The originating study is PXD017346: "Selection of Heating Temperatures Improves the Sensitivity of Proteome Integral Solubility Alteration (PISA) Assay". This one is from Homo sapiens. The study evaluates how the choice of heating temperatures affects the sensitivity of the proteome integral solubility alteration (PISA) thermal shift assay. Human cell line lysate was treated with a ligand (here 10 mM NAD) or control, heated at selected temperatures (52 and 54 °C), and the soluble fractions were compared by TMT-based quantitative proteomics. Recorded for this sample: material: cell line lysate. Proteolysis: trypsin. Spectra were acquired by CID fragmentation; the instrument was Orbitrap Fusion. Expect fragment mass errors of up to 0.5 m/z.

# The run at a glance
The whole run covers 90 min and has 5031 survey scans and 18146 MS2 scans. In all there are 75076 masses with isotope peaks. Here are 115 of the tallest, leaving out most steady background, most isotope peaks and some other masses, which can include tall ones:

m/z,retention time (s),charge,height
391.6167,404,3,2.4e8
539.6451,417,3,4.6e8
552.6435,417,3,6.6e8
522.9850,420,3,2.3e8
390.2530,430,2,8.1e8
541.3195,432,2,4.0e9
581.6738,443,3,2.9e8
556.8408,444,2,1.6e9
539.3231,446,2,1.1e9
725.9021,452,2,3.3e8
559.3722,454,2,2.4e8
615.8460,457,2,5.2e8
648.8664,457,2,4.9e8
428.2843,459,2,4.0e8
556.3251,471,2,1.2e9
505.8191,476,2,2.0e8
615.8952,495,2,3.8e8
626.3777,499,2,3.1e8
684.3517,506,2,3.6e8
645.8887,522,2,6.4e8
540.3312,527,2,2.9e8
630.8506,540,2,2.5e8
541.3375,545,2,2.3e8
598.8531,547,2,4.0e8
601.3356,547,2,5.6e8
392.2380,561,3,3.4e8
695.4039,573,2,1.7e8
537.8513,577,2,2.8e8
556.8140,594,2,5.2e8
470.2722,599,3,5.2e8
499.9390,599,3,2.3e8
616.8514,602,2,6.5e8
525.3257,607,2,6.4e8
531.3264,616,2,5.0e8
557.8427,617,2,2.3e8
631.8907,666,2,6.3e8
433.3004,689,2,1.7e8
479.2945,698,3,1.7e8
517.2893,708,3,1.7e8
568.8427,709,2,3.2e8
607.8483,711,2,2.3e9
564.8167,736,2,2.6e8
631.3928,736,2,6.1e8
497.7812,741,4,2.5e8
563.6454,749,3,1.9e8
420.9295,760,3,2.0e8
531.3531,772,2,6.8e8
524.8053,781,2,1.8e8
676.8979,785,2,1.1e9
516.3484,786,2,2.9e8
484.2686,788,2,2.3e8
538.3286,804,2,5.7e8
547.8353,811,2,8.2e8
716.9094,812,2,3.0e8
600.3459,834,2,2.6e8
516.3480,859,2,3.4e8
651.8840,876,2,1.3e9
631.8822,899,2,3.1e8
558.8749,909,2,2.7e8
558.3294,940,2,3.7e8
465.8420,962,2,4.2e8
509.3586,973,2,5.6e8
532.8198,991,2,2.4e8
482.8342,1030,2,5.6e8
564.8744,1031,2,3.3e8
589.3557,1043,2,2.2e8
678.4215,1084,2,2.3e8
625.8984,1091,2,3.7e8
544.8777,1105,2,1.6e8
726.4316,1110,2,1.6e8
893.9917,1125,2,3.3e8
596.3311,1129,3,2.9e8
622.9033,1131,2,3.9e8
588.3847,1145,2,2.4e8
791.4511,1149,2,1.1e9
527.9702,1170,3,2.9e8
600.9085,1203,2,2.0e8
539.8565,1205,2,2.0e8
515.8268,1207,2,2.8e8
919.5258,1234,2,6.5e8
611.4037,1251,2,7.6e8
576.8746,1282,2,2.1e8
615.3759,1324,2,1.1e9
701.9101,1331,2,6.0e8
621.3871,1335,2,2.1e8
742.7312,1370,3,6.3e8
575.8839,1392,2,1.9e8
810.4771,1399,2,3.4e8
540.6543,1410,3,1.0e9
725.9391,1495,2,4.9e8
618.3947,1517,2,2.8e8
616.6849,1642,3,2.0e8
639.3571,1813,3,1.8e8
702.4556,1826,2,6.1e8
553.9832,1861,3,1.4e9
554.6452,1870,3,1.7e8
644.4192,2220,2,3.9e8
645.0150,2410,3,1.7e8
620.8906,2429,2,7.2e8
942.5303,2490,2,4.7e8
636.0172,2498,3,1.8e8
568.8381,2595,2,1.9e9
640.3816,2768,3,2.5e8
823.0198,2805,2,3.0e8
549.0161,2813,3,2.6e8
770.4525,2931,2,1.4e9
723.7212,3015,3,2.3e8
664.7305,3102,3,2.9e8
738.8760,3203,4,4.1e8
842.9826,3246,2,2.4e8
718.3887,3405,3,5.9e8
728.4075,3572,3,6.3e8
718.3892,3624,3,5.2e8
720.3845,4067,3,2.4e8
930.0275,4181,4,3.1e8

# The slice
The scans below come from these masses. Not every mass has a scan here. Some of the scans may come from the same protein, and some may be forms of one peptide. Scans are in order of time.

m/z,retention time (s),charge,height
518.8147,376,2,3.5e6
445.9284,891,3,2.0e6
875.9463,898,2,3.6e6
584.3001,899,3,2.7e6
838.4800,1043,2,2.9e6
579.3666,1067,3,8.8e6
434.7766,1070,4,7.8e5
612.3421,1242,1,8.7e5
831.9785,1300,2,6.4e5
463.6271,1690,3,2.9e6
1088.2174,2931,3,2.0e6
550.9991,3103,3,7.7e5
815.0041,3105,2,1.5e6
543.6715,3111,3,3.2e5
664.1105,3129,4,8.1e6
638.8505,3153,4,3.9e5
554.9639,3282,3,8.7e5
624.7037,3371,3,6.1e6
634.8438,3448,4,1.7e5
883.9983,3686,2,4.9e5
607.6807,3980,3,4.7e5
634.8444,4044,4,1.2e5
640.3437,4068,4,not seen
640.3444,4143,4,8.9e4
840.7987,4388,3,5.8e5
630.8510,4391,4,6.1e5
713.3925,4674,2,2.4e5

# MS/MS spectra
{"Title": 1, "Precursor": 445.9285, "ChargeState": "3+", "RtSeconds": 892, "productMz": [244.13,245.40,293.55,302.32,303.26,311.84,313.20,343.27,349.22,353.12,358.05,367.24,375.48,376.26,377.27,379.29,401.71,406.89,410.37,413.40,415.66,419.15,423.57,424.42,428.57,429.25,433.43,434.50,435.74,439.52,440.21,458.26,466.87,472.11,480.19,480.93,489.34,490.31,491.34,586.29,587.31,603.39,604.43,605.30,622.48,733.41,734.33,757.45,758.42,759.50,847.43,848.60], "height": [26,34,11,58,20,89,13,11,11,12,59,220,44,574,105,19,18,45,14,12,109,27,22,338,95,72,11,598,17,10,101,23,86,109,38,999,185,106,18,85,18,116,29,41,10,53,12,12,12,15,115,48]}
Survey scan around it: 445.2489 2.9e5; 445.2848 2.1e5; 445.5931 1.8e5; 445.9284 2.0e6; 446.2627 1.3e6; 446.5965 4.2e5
Peak labels:
ion	m/z
y1 +K(+229.16)	376.26
y2 +L	489.34
y3 +N	603.39
y3++	302.32
b3 +(+229.16)-LM(+15.99)D	605.30
b4 +Q	733.41
b4++	367.24
b5 +N	847.43
b5++	424.42
b6++ +L	480.93
y3-NH3	586.29
prec-H2O+++	440.21
y1 isotope	377.27
y3 isotope	604.43
b4 isotope	734.33
b5 isotope	848.60
Best candidate: (+229.16)-LM(+15.99)DQNLK(+229.16)
Est. probability: 0.90

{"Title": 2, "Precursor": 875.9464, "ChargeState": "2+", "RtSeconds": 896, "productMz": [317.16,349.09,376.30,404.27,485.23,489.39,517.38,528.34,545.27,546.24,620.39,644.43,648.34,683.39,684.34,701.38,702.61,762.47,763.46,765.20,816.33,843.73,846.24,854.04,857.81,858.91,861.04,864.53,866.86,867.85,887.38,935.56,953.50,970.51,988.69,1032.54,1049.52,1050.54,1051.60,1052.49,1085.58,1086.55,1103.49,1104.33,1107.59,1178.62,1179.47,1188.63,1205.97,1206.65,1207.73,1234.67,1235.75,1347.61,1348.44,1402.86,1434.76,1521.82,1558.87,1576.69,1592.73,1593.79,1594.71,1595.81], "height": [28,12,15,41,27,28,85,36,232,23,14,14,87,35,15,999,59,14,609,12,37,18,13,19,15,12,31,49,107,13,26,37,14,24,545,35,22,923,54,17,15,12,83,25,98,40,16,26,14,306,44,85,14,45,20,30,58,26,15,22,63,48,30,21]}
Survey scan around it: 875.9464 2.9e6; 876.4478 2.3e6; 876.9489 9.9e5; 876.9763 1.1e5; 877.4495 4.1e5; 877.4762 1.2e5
Peak labels:
ion	m/z
y5	545.27
y6 +V	644.43
y7 +G	701.38
y8 +D	816.33
y9 +A	887.38
y10 +T	988.69
y11 +D	1103.49
y12 +M	1234.67
y13 +L	1347.61
y14 +S	1434.76
b1 +(+229.16)-S	317.16
b2 +S	404.27
b3 +L	517.38
b4 +M	648.34
b5 +D	763.46
b6 +T	864.53
b7 +A	935.56
b8 +D	1050.54
b9 +G	1107.59
b10 +V	1206.65
b12 +PV	1402.86
b14 +SS	1576.69
y5-NH3	528.34
y7-H2O	683.39
y10-H2O	970.51
y11-H2O	1085.58
b8-H2O	1032.54
b10-H2O	1188.63
a2	376.30
a3	489.39
a10	1178.62
prec-H2O++	866.86
y5 isotope	546.24
b8 isotope	1051.60
y11 isotope	1104.33
b10 isotope	1207.73
y12 isotope	1235.75
y13 isotope	1348.44
Best candidate: (+229.16)-SSLMDTADGVPVSSR
Est. probability: 0.99

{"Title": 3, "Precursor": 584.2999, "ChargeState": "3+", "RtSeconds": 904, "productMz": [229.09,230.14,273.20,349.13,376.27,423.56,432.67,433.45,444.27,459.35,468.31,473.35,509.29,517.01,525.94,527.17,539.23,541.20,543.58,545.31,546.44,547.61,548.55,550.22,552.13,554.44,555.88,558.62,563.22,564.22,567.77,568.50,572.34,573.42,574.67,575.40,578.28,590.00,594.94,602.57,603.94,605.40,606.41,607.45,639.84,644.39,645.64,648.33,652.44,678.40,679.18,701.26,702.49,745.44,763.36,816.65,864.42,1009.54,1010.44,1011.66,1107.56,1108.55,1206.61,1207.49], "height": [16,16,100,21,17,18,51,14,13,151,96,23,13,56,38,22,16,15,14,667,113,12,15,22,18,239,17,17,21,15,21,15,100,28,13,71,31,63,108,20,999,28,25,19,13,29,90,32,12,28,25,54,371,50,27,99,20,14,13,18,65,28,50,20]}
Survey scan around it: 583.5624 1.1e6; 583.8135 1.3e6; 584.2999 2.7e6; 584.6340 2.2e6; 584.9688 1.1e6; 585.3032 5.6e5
The same neutral mass as scan 2, in a different charge state and at about the same time. Shared peaks include scan 2's b4, b5, b9, b10, y5, y6 and y7.
Peak labels:
ion	m/z
y3 +SSR	349.13
y5 +PV	545.31
y5++	273.20
y6 +V	644.39
y7 +G	701.26
b4	648.33
b5 +D	763.36
b7++ +TA	468.31
b8++ +D	525.94
b9 +G	1107.56
b9++	554.44
b10 +V	1206.61
b10++	603.94
b7-H2O++	459.35
b10-H2O++	594.94
prec-H2O+++	578.28
y5 isotope	546.44
b9 isotope	1108.55
b10 isotope	1207.49
Best candidate: (+229.16)-SSLMDTADGVPVSSR
Est. probability: 0.99

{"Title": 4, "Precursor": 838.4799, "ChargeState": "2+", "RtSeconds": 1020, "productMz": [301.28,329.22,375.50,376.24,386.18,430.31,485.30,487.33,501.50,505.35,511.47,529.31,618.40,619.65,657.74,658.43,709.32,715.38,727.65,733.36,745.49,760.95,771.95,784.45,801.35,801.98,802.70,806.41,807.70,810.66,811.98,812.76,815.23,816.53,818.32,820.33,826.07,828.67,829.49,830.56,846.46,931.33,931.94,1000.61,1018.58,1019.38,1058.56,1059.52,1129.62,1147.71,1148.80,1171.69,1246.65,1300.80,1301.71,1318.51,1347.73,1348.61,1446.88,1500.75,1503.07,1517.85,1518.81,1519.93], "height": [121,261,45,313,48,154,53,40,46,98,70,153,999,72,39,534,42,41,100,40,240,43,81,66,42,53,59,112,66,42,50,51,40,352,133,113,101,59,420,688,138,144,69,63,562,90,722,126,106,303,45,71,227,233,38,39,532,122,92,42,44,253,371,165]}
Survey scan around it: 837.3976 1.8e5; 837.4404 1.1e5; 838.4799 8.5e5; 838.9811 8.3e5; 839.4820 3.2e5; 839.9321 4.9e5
Peak labels:
ion	m/z
y1 +K(+229.16)	376.24
y2 +E	505.35
y3 +L	618.40
y4 +D	733.36
y5 +P	830.56
y7 +ST	1018.58
y8 +E	1147.71
y9 +V	1246.65
y10 +T	1347.73
b1 +(+229.16)-V	329.22
b2 +T	430.31
b3 +V	529.31
b4 +E	658.43
b5 +S	745.49
b6 +T	846.46
b8 +PD	1058.56
b9 +L	1171.69
b10 +E	1300.80
y2-H2O	487.33
y4-H2O	715.38
y7-H2O	1000.61
y8-H2O	1129.62
b3-H2O	511.47
a1	301.28
prec-H2O++	829.49
y7 isotope	1019.38
b8 isotope	1059.52
y8 isotope	1148.80
b10 isotope	1301.71
y10 isotope	1348.61
Best candidate: (+229.16)-VTVESTPDLEK(+229.16)
Est. probability: 0.99

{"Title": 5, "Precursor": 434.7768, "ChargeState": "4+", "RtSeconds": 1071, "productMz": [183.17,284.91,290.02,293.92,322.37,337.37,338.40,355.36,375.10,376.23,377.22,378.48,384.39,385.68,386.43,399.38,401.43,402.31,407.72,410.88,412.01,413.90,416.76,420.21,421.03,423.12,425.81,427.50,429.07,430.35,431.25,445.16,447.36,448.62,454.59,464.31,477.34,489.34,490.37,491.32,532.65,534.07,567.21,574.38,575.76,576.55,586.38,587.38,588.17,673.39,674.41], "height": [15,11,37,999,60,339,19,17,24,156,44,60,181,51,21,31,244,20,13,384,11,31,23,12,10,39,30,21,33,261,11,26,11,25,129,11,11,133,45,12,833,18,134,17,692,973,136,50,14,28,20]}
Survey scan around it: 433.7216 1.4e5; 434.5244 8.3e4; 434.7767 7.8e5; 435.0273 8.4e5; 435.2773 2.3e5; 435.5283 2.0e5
Peak labels:
ion	m/z
y1 +K(+229.16)	376.23
y2 +L	489.34
y4 +SP	673.39
y4++	337.37
b5++	385.68
b8++ +PPV	532.65
b3++ or y3++	293.92
y9++ or b9++	575.76
y3 or b3	586.38
prec-H2O++++	430.35
y1 isotope	377.22
y2 isotope	490.37
Best candidate: (+229.16)-REAALPPVSPLK(+229.16)
Est. probability: 0.98

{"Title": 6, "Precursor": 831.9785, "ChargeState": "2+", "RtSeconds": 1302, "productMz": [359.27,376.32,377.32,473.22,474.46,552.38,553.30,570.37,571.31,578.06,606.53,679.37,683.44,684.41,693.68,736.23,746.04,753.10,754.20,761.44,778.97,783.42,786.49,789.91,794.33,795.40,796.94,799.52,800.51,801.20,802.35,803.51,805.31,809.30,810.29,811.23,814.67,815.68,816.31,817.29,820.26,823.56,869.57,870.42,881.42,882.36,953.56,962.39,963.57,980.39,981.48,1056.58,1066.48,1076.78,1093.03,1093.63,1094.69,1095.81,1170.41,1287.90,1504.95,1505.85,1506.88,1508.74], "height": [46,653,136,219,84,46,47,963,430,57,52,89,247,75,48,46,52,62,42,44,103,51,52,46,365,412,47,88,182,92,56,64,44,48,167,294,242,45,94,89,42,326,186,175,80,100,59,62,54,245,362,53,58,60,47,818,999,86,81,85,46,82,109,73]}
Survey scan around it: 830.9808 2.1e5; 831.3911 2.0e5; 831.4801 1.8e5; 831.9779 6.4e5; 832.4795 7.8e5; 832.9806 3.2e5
Peak labels:
ion	m/z
y1 +K(+229.16)	376.32
y2 +P	473.22
y3 +P	570.37
y4 +L	683.44
y6 +SV	869.57
b4	679.37
b5 +D	794.33
b6 +S	881.42
b7 +V	980.39
b8 +L	1093.63
b10 +PP	1287.90
y1-NH3	359.27
y3-H2O	552.38
y3-NH3	553.30
b7-H2O	962.39
y3 isotope	571.31
y4 isotope	684.41
Best candidate: (+229.16)-FSNTDSVLPPK(+229.16)
Est. probability: 0.99

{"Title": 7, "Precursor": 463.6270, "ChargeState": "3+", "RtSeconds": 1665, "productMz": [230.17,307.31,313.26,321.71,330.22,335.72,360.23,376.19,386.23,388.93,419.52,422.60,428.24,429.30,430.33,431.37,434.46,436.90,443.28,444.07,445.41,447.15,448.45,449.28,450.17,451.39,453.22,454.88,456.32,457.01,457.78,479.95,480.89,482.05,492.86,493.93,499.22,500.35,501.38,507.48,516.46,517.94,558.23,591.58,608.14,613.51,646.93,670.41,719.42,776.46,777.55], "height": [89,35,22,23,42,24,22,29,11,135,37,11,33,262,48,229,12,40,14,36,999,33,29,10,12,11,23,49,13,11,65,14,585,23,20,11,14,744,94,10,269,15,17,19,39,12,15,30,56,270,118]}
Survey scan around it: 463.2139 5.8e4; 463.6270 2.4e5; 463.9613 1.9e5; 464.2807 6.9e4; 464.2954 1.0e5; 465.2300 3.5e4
Peak labels:
ion	m/z
y1 +K(+229.16)	376.19
y5	776.46
y5++	388.93
y6++ +I	445.41
b2 +(+229.16)-RN	500.35
b3++ +I	307.31
prec-H2O+++	457.78
b2 isotope	501.38
y5 isotope	777.55
Best candidate: (+229.16)-RNIVDVSK(+229.16)
Est. probability: 0.25
Alternative assignments: (+229.16)-QSLLRDAK(+229.16) (confidence 0.10)
Another sequence also explains some of the peaks.

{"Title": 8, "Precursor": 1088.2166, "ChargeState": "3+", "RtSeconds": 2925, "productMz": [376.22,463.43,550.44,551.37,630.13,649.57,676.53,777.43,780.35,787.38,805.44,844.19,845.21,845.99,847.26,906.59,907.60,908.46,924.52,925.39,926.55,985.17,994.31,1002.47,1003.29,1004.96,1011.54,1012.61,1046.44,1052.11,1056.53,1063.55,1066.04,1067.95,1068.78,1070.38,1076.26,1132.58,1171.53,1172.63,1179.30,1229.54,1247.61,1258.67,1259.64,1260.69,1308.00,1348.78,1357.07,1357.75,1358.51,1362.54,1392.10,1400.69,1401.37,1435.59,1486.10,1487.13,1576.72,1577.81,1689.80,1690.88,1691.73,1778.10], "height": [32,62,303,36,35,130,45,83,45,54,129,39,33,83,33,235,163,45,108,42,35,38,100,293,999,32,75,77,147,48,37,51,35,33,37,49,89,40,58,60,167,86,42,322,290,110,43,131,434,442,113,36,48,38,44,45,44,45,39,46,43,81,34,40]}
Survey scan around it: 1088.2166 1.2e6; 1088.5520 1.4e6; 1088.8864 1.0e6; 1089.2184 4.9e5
Peak labels:
ion	m/z
y1 +K(+229.16)	376.22
y2 +S	463.43
y3 +S	550.44
y4 +V	649.57
y5 +Q	777.43
y6 +F	924.52
y7 +S	1011.54
y8 +C(+57.02)	1171.53
y9 +S	1258.67
y17++	1066.04
y19++ +PE	1179.30
b4	676.53
b5 +E	805.44
b6 +T	906.59
b8 +PE	1132.58
b9 +N(+0.98)	1247.61
b10 +D	1362.54
b12 +SQ	1577.81
b13 +L	1690.88
b13++	845.99
b16++ +SNI	1003.29
b17++ +S	1046.44
b22++	1357.07
b23++ +S	1400.69
b12-H2O++	780.35
b16-H2O++	994.31
y20++ or b9-H2O	1229.54
y3 isotope	551.37
y6 isotope	925.39
y9 isotope	1259.64
b13 isotope	1691.73
Best candidate: (+229.16)-FLSVETPEN(+0.98)DSQLSNISC(+57.02)SFQVSSK(+229.16)
Est. probability: 0.90

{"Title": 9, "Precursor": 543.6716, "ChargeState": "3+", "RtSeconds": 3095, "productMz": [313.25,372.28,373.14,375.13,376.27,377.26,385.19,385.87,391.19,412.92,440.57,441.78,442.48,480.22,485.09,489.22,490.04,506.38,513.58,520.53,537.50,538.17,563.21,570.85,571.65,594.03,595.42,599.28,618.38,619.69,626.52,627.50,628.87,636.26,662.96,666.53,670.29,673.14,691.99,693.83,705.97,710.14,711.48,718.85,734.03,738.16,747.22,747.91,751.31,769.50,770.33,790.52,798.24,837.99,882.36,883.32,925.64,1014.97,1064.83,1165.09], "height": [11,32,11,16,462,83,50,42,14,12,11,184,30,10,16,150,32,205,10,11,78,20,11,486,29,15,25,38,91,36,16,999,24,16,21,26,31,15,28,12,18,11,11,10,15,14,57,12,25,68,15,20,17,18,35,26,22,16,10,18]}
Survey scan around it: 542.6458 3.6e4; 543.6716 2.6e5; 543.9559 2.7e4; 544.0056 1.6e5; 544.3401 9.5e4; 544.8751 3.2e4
Peak labels:
ion	m/z
y1 +K(+229.16)	376.27
y2 +L	489.22
y3 +E	618.38
y4 +E	747.22
b4	599.28
b5 +A	670.29
b6 +V	769.50
b6++	385.19
b7 +L	882.36
b7++	441.78
b8++ +E	506.38
b9++ +E	570.85
b10++ +L	627.50
b6-H2O	751.31
y1 isotope	377.26
y2 isotope	490.04
b6 isotope	770.33
Best candidate: (+229.16)-NAAIAVLEELK(+229.16)
Est. probability: 0.99

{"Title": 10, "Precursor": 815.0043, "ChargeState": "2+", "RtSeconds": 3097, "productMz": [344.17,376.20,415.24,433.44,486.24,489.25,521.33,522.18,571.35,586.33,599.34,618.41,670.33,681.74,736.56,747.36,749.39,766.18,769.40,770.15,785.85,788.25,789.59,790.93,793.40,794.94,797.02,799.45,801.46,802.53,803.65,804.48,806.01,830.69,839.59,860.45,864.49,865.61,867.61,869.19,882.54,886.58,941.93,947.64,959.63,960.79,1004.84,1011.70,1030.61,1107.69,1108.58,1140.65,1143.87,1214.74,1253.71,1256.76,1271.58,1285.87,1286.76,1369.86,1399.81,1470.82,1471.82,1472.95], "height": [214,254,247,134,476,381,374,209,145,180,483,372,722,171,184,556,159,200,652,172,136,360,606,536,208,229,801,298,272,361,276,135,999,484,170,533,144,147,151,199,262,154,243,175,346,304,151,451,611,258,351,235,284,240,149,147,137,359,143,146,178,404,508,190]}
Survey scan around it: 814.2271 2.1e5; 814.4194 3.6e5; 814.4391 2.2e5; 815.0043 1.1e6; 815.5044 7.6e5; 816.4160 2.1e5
Same neutral mass as scan 9, in a different charge state and at about the same time. Shared peaks include that scan's b4, b5, b6, b7, y1, y2, y3 and y4.
Peak labels:
ion	m/z
y1 +K(+229.16)	376.20
y2 +L	489.25
y3 +E	618.41
y4 +E	747.36
y5 +L	860.45
y6 +V	959.63
y7 +A	1030.61
y9 +AI	1214.74
y10 +A	1285.87
b1 +(+229.16)-N	344.17
b2 +A	415.24
b3 +A	486.24
b4 +I	599.34
b5 +A	670.33
b6 +V	769.40
b7 +L	882.54
b8 +E	1011.70
b9 +E	1140.65
b10 +L	1253.71
b7-H2O	864.49
a4	571.35
prec-H2O++	806.01
y10 isotope	1286.76
Best candidate: (+229.16)-NAAIAVLEELK(+229.16)
Est. probability: 0.99

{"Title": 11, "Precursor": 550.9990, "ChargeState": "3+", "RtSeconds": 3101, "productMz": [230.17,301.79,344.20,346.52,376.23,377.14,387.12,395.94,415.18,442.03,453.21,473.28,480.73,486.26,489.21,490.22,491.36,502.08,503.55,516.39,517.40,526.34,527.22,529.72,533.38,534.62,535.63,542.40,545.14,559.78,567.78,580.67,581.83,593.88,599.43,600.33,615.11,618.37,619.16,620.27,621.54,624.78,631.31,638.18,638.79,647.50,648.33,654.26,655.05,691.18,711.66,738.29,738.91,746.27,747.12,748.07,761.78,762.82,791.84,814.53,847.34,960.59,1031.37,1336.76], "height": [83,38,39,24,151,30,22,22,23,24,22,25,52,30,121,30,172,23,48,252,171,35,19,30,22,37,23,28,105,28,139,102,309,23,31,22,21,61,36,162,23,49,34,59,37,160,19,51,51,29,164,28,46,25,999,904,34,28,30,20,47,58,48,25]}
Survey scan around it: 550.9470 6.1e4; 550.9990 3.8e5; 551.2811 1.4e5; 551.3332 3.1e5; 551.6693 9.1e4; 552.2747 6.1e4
Relative to scan 10, this peptide measures about 21.98 Da heavier. The peaks in common include that scan's b1, b2, b3, b4, y1, y2 and y3.
Peak labels:
ion	m/z
y1 +K(+229.16)	376.23
y2 +L	489.21
y3 +E	618.37
y6++ +VLE(+21.98)	491.36
y10++	654.26
b1 +(+229.16)-N	344.20
b2 +A	415.18
b3 +A	486.26
b4 +I	599.43
b9++	581.83
prec-H2O+++	545.14
y1 isotope	377.14
y2 isotope	490.22
Best candidate: (+229.16)-NAAIAVLEELK(+229.16) with a sodium ion in place of a proton (+21.982 Da) (unlocalised)
Est. probability: 0.90

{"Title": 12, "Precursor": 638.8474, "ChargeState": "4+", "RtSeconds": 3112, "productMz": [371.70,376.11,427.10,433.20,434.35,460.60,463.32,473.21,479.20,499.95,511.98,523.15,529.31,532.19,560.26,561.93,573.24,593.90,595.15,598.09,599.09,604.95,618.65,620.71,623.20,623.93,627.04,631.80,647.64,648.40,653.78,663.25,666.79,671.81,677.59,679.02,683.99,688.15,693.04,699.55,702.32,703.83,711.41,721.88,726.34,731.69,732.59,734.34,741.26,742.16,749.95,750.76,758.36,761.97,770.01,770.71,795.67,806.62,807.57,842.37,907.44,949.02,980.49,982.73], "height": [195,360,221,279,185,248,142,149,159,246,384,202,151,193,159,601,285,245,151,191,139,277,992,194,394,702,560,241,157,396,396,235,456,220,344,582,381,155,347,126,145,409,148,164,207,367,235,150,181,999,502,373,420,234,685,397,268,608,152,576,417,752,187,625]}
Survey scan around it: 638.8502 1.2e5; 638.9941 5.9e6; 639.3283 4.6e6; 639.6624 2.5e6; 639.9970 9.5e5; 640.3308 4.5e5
Peak labels:
ion	m/z
y1 +K(+229.16)	376.11
y2 +M(+15.99)	523.15
y4 +M(+15.99)A	741.26
y14+++	623.93
b11++	749.95
b12++ +L	806.62
b13++ +A	842.37
y9++ or y15+++	666.79
Best candidate: (+229.16)-LLVEHQAISFMLAEM(+15.99)AM(+15.99)K(+229.16)
Est. probability: 0.95

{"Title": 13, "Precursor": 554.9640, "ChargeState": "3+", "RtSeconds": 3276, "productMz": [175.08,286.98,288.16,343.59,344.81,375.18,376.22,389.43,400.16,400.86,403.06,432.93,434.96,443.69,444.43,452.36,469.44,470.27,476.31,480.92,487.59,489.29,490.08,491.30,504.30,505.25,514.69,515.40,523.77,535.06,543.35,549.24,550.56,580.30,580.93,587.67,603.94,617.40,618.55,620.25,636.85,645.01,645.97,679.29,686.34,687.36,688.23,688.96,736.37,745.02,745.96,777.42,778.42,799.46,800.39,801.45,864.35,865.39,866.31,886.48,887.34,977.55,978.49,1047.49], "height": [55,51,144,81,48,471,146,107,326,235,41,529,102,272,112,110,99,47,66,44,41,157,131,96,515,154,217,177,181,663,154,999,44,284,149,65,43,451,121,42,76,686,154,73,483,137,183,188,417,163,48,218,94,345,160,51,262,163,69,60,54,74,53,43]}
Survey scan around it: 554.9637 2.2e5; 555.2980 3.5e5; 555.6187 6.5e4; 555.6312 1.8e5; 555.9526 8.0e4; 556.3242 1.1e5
Peak labels:
ion	m/z
y1 +R	175.08
y2 +L	288.16
y3 +S	375.18
y4 +E	504.30
y5 +L	617.40
y6 +C(+57.02)	777.42
y6++	389.43
y7 +S	864.35
y7++	432.93
y8 +L	977.55
y8++	489.29
b2 +(+229.16)-DM	476.31
b4 +PL	686.34
b5 +L	799.46
b6 +S	886.48
b6++	443.69
b7++ +C(+57.02)	523.77
b8++ +L	580.30
b9++ +E	645.01
b10++ +S	688.23
b11++ +L	745.02
b6-H2O++	434.96
b10-H2O++	679.29
prec-H2O+++	549.24
y3 isotope	376.22
y4 isotope	505.25
y5 isotope	618.55
b4 isotope	687.36
y6 isotope	778.42
b5 isotope	800.39
y7 isotope	865.39
y8 isotope	978.49
Best candidate: (+229.16)-DMPLLSC(+57.02)LESLR
Est. probability: 0.99

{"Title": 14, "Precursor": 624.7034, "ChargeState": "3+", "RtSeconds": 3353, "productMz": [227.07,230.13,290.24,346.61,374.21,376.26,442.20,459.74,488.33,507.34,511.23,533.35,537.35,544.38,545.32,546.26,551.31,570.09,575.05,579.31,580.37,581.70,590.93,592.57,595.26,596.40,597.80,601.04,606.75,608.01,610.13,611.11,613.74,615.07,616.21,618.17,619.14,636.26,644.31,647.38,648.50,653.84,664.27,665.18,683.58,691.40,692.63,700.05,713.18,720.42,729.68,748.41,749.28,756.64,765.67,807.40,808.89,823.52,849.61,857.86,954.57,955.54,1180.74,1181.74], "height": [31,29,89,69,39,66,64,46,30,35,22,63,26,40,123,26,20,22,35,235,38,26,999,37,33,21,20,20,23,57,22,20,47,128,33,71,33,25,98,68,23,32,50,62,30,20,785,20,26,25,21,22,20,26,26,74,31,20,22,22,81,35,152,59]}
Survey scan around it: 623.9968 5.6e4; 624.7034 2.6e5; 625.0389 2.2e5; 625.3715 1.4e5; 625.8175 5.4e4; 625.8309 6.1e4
Peak labels:
ion	m/z
y4	488.33
y5 +G	545.32
y6 +V	644.31
y7 +Y	807.40
y8 +F	954.57
y10 +PE	1180.74
y10++	590.93
y11++ +I	647.38
b2 +(+229.16)-VL	442.20
b3 +H	579.31
b3++	290.24
b8++	615.07
b13++	849.61
a3	551.31
b10++ or b4	692.63
y5 isotope	546.26
b3 isotope	580.37
y8 isotope	955.54
y10 isotope	1181.74
Best candidate: (+229.16)-VLHIPEFYVGSILR
Est. probability: 0.99

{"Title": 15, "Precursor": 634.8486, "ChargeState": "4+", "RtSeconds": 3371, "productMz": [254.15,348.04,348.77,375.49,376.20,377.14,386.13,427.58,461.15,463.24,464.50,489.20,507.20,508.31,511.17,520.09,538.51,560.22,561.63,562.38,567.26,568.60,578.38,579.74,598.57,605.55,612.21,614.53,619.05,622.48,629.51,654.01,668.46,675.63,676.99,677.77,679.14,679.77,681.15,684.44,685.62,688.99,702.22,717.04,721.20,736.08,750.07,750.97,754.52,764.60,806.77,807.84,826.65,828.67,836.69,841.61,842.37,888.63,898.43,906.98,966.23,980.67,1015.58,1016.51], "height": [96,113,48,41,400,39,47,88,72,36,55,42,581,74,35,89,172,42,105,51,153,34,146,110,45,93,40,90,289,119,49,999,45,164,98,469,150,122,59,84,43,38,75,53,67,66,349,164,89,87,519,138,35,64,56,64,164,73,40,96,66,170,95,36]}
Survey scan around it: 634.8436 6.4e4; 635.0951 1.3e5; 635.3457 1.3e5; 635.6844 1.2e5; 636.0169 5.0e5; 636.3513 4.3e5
Relative to scan 12, the neutral mass is about 16.00 Da lighter. The peaks in common include that scan's b11++, b12++, b13++ and y1. Moved by the same mass: that scan's y2 to 507.20.
Peak labels:
ion	m/z
y1 +K(+229.16)	376.20
y2 +M	507.20
y2++	254.15
y3 +A	578.38
y5++ +EM(+15.99)	427.58
y6++ +A	463.24
y10++	702.22
b8++	567.26
b11++ +SFM	750.07
b12++ +L	806.77
b13++ +A	842.37
b14++ +E	906.98
b16++ +M(+15.99)A	1015.58
y2-H2O	489.20
b4 or b10++	684.44
y1 isotope	377.14
y2 isotope	508.31
Best candidate: (+229.16)-LLVEHQAISFMLAEM(+15.99)AMK(+229.16)
Est. probability: 0.99

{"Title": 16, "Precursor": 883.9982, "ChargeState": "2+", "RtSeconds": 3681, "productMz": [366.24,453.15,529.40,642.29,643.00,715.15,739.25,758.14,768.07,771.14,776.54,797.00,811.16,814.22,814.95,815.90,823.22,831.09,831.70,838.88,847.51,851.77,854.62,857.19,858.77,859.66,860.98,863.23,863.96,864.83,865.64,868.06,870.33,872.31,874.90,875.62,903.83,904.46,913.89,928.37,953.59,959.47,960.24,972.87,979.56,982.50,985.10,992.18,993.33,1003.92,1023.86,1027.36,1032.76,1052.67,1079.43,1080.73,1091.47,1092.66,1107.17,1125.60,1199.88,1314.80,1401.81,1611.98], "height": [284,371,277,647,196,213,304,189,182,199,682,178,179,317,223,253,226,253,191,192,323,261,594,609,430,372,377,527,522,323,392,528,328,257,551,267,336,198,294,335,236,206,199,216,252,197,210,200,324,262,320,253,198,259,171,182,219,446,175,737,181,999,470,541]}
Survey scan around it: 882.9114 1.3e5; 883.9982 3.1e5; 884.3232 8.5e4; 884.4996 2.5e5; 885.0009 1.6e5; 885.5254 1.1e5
Peak labels:
ion	m/z
y3 +PLH	366.24
y4 +S	453.15
y10	1125.60
b3 +(+229.16)-VSI	529.40
b6 +LPD	854.62
b7 +V	953.59
b8 +V	1052.67
b9 +F	1199.88
b10 +D	1314.80
b11 +S	1401.81
b13 +PL	1611.98
prec-H2O++	874.90
Best candidate: (+229.16)-VSILPDVVFDSPLH
Est. probability: 0.99

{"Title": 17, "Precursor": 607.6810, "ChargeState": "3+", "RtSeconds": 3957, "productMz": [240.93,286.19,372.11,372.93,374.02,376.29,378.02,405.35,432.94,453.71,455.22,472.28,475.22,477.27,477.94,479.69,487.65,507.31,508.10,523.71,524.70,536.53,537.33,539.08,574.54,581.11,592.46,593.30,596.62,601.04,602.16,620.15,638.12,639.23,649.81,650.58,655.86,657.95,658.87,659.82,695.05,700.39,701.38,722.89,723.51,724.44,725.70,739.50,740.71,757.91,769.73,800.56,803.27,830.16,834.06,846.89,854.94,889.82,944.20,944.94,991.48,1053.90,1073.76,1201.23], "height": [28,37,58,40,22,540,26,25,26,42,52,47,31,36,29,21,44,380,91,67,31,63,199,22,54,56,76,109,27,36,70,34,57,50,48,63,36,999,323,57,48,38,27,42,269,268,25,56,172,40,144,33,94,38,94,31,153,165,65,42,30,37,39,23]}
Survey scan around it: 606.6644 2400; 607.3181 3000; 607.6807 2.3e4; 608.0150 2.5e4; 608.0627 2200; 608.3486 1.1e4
Peak labels:
ion	m/z
y1 +K(+229.16)	376.29
y2 +M	507.31
y6	991.48
b9++	657.95
b10++ +M	723.51
Best candidate: (+229.16)-ELMVQLEELMK(+229.16)
Est. probability: 0.95

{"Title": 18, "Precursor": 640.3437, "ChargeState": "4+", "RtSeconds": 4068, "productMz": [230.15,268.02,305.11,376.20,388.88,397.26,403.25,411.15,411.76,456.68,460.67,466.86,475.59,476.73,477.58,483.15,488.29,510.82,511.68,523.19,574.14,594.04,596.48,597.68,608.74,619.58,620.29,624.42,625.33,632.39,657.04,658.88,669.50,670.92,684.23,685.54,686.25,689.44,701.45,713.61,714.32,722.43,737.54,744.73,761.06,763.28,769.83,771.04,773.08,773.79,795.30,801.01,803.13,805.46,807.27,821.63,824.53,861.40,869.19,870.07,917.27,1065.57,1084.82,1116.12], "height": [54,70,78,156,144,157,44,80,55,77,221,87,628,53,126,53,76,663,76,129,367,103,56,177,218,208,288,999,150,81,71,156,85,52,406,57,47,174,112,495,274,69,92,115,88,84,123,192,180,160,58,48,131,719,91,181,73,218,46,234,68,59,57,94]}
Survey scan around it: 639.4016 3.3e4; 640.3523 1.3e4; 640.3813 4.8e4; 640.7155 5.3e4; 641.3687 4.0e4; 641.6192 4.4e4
Peak labels:
ion	m/z
y1 +K(+229.16)	376.20
y2 +M(+15.99)	523.19
y3 +A	594.04
y8++	596.48
y10++ +SF	713.61
y11++ +I	769.83
y12++ +A	805.46
b5	821.63
b5++	411.15
b6++ +Q	475.59
b7++ +A	510.82
b10++ or b4	684.23
Best candidate: (+229.16)-LLVEHQAISFMLAEMAM(+15.99)K(+229.16), carrying a sodium ion in place of a proton (+21.982 Da) at an undetermined site
Est. probability: 0.85

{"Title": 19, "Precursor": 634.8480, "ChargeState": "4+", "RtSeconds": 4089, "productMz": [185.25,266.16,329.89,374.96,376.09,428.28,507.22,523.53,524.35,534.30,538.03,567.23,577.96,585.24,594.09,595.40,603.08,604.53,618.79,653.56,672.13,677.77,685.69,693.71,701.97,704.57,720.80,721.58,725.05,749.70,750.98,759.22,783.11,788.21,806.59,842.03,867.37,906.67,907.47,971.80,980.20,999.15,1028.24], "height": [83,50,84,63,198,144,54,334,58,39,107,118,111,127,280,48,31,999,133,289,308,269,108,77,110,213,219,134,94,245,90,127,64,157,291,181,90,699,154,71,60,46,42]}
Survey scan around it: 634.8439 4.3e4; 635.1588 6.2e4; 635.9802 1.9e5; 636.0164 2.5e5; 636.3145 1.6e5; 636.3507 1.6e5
The same precursor as scan 15, but 12 min later. A modification may sit on another residue here, which would move the fragments between the two sites. The peaks in common include that scan's b8++, b12++, b13++, b14++ and y1.
Peak labels:
ion	m/z
y1 +K(+229.16)	376.09
y2 +M(+15.99)	523.53
y3 +A	594.09
y4 +M	725.05
y8++	585.24
y11++ +ISF	759.22
b8++	567.23
b12++	806.59
b13++ +A	842.03
b14++ +E	906.67
b15++ +M	971.80
a2	428.28
b11++ or y11-H2O++	749.70
y2 isotope	524.35
Best candidate: (+229.16)-LLVEHQAISFMLAEMAM(+15.99)K(+229.16)
Est. probability: 0.50
Alternative assignments: (+229.16)-LLVEHQAISFMLAEM(+15.99)AMK(+229.16) (confidence 0.45)
The peaks do not settle the modification site.

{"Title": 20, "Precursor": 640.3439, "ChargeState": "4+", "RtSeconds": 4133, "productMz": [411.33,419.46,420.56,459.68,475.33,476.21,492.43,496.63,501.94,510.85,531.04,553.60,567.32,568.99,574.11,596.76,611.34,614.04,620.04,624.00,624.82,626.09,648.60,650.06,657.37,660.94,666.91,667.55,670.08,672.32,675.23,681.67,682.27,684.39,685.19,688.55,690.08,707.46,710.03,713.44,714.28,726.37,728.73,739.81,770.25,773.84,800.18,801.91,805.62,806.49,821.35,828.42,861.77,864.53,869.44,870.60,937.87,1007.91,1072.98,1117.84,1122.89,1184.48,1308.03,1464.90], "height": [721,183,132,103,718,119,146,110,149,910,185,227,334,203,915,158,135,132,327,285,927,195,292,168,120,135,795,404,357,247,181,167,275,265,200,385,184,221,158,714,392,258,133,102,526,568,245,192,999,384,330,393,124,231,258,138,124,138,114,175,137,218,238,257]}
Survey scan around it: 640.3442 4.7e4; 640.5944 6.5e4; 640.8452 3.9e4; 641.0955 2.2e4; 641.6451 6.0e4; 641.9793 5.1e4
Same precursor as scan 18. A modification may sit on another residue here, which would move the fragments between the two sites. The peaks in common include that scan's b5, b5++, b6++, b7++, y10++, y11++ and y12++.
Peak labels:
ion	m/z
y7++	531.04
y9++ +FM	670.08
y10++ +S	713.44
y11++ +I	770.25
y12++ +A	805.62
y13++ +Q	869.44
y14++ +H	937.87
b5	821.35
b5++	411.33
b6++ +Q	475.33
b7++ +A	510.85
b8++ +I	567.32
b9++ +S	611.34
y4-H2O	707.46
b4 or b10++	684.39
Best candidate: (+229.16)-LLVEHQAISFMLAEM(+15.99)AMK(+229.16) plus a sodium ion in place of a proton (+21.982 Da), site not determined
Est. probability: 0.55
Alternative assignments: (+229.16)-LLVEHQAISFMLAEMAM(+15.99)K(+229.16) plus a sodium ion in place of a proton (+21.982 Da), site not determined (confidence 0.35)
The peaks do not settle the modification site.

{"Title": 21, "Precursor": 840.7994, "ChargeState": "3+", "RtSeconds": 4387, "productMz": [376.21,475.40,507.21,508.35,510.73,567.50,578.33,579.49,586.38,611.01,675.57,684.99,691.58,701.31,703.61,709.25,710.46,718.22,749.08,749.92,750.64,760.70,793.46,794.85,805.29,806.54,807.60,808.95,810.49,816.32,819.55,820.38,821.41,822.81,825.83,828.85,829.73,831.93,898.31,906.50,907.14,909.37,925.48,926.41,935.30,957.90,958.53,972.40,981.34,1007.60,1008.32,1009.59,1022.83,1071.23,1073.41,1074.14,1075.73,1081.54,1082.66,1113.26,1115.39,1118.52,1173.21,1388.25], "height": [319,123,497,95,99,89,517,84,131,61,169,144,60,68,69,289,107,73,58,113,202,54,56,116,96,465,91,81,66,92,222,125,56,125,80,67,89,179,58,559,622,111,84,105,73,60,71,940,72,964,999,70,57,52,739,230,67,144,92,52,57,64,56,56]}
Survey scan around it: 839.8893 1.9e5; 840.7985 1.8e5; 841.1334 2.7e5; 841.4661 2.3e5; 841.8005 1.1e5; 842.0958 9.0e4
Against scan 15, the neutral mass is about 15.99 Da lighter. Recurring here: that scan's b8++, b11++, b12++, b14++, y1, y2 and y3. Shifted by that mass, divided by the ion's charge: scan 15's b16++ to 1007.60.
Peak labels:
ion	m/z
y1 +K(+229.16)	376.21
y2 +M	507.21
y3 +A	578.33
y4 +M	709.25
y6 +AE	909.37
y11++	750.64
b6++	475.40
b7++ +A	510.73
b8++ +I	567.50
b9++ +S	611.01
b11++ +FM	749.92
b12++ +L	806.54
b14++ +AE	906.50
b15++ +M	972.40
b16++ +A	1007.60
b17++ +M	1073.41
a5	793.46
y2 isotope	508.35
y3 isotope	579.49
Best candidate: (+229.16)-LLVEHQAISFMLAEMAMK(+229.16)
Est. probability: 0.99

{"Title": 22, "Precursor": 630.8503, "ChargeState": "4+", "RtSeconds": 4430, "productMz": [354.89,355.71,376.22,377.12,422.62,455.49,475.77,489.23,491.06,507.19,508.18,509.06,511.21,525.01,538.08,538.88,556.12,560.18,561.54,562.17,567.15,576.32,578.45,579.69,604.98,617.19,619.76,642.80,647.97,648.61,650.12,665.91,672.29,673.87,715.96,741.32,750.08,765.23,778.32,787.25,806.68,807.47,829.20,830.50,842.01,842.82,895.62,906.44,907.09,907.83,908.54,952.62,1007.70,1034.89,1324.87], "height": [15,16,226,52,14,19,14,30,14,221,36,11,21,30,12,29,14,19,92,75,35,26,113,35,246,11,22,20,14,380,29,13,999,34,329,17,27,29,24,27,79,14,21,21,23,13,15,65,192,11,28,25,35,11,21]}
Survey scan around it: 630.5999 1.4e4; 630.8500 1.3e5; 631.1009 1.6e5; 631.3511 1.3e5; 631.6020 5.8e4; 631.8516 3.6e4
The same neutral mass as scan 21, at another charge. The peaks in common include that scan's b11++, b12++, b14++, b16++, y1, y2 and y3.
Peak labels:
ion	m/z
y1 +K(+229.16)	376.22
y2 +M	507.19
y3 +A	578.45
b11++	750.08
b12++ +L	806.68
b14++ +AE	906.44
b16++ +MA	1007.70
y2-H2O	489.23
y1 isotope	377.12
y2 isotope	508.18
Best candidate: (+229.16)-LLVEHQAISFMLAEMAMK(+229.16)
Est. probability: 0.99

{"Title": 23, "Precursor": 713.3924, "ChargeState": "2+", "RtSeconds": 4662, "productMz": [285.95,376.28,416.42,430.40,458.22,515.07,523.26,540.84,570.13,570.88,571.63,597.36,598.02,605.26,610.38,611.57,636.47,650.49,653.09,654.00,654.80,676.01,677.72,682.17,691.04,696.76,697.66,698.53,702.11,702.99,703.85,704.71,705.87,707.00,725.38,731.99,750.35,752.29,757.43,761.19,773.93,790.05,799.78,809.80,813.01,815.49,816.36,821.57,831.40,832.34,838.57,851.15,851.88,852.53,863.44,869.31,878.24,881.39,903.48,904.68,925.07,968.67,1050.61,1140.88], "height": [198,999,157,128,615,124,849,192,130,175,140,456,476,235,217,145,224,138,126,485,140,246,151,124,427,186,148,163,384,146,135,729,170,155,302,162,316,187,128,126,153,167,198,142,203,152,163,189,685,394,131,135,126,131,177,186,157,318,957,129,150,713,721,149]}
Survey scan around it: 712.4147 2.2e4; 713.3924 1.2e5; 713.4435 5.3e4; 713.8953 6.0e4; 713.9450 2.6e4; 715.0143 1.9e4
Peak labels:
ion	m/z
y1 +K(+229.16)	376.28
y2 +F	523.26
y3 +L	636.47
y4 +N	750.35
y5 +A	821.57
y6 +F	968.67
b4	458.22
b5 +F	605.26
b8 +ANL	903.48
b9 +F	1050.61
prec-H2O++	704.71
b8 isotope	904.68
Best candidate: (+42.01)-MGNIFANLFK(+229.16)
Est. probability: 0.99

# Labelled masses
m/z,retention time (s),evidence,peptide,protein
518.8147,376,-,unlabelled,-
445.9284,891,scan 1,(+229.16)-LM(+15.99)DQNLK(+229.16),TPM3 (or a close relative)
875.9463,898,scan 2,(+229.16)-SSLMDTADGVPVSSR,DIP2B
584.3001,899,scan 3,(+229.16)-SSLMDTADGVPVSSR,DIP2B
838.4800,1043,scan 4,(+229.16)-VTVESTPDLEK(+229.16),MAP7
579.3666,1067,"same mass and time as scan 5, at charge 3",(+229.16)-REAALPPVSPLK(+229.16),EIF4G1
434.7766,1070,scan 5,(+229.16)-REAALPPVSPLK(+229.16),EIF4G1
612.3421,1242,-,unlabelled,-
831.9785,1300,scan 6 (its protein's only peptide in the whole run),(+229.16)-FSNTDSVLPPK(+229.16),TDP1 (rests on one peptide)
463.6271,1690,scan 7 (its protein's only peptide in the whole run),(+229.16)-RNIVDVSK(+229.16) (only a guess),"MDP1, if the peptide is right (rests on one peptide)"
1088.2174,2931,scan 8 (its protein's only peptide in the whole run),(+229.16)-FLSVETPEN(+0.98)DSQLSNISC(+57.02)SFQVSSK(+229.16),NMI (rests on one peptide)
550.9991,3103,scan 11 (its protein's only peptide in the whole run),(+229.16)-NAAIAVLEELK(+229.16) with a sodium ion in place of a proton (+21.982 Da); the site is not settled,STAU1 (rests on one peptide)
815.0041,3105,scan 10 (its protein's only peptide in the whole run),(+229.16)-NAAIAVLEELK(+229.16),STAU1 (rests on one peptide)
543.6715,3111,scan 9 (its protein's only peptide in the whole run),(+229.16)-NAAIAVLEELK(+229.16),STAU1 (rests on one peptide)
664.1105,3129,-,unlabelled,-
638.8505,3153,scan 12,(+229.16)-LLVEHQAISFMLAEM(+15.99)AM(+15.99)K(+229.16),ACADM
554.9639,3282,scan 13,(+229.16)-DMPLLSC(+57.02)LESLR,DIAPH1
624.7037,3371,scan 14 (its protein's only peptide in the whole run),(+229.16)-VLHIPEFYVGSILR,MRPL19 (rests on one peptide)
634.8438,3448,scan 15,(+229.16)-LLVEHQAISFMLAEM(+15.99)AMK(+229.16),ACADM
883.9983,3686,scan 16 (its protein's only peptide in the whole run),(+229.16)-VSILPDVVFDSPLH,SUFU (rests on one peptide)
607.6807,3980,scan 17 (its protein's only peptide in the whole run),(+229.16)-ELMVQLEELMK(+229.16),DTNB (rests on one peptide)
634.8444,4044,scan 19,(+229.16)-LLVEHQAISFMLAEMAM(+15.99)K(+229.16) (site uncertain),ACADM
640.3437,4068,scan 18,(+229.16)-LLVEHQAISFMLAEMAM(+15.99)K(+229.16) with a sodium ion in place of a proton (+21.982 Da); the site is not settled,ACADM
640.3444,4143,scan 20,(+229.16)-LLVEHQAISFMLAEM(+15.99)AMK(+229.16) with a sodium ion in place of a proton (+21.982 Da); the site is not settled (site uncertain),ACADM
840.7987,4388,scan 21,(+229.16)-LLVEHQAISFMLAEMAMK(+229.16),ACADM
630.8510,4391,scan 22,(+229.16)-LLVEHQAISFMLAEMAMK(+229.16),ACADM
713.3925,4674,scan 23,(+42.01)-MGNIFANLFK(+229.16),ARF1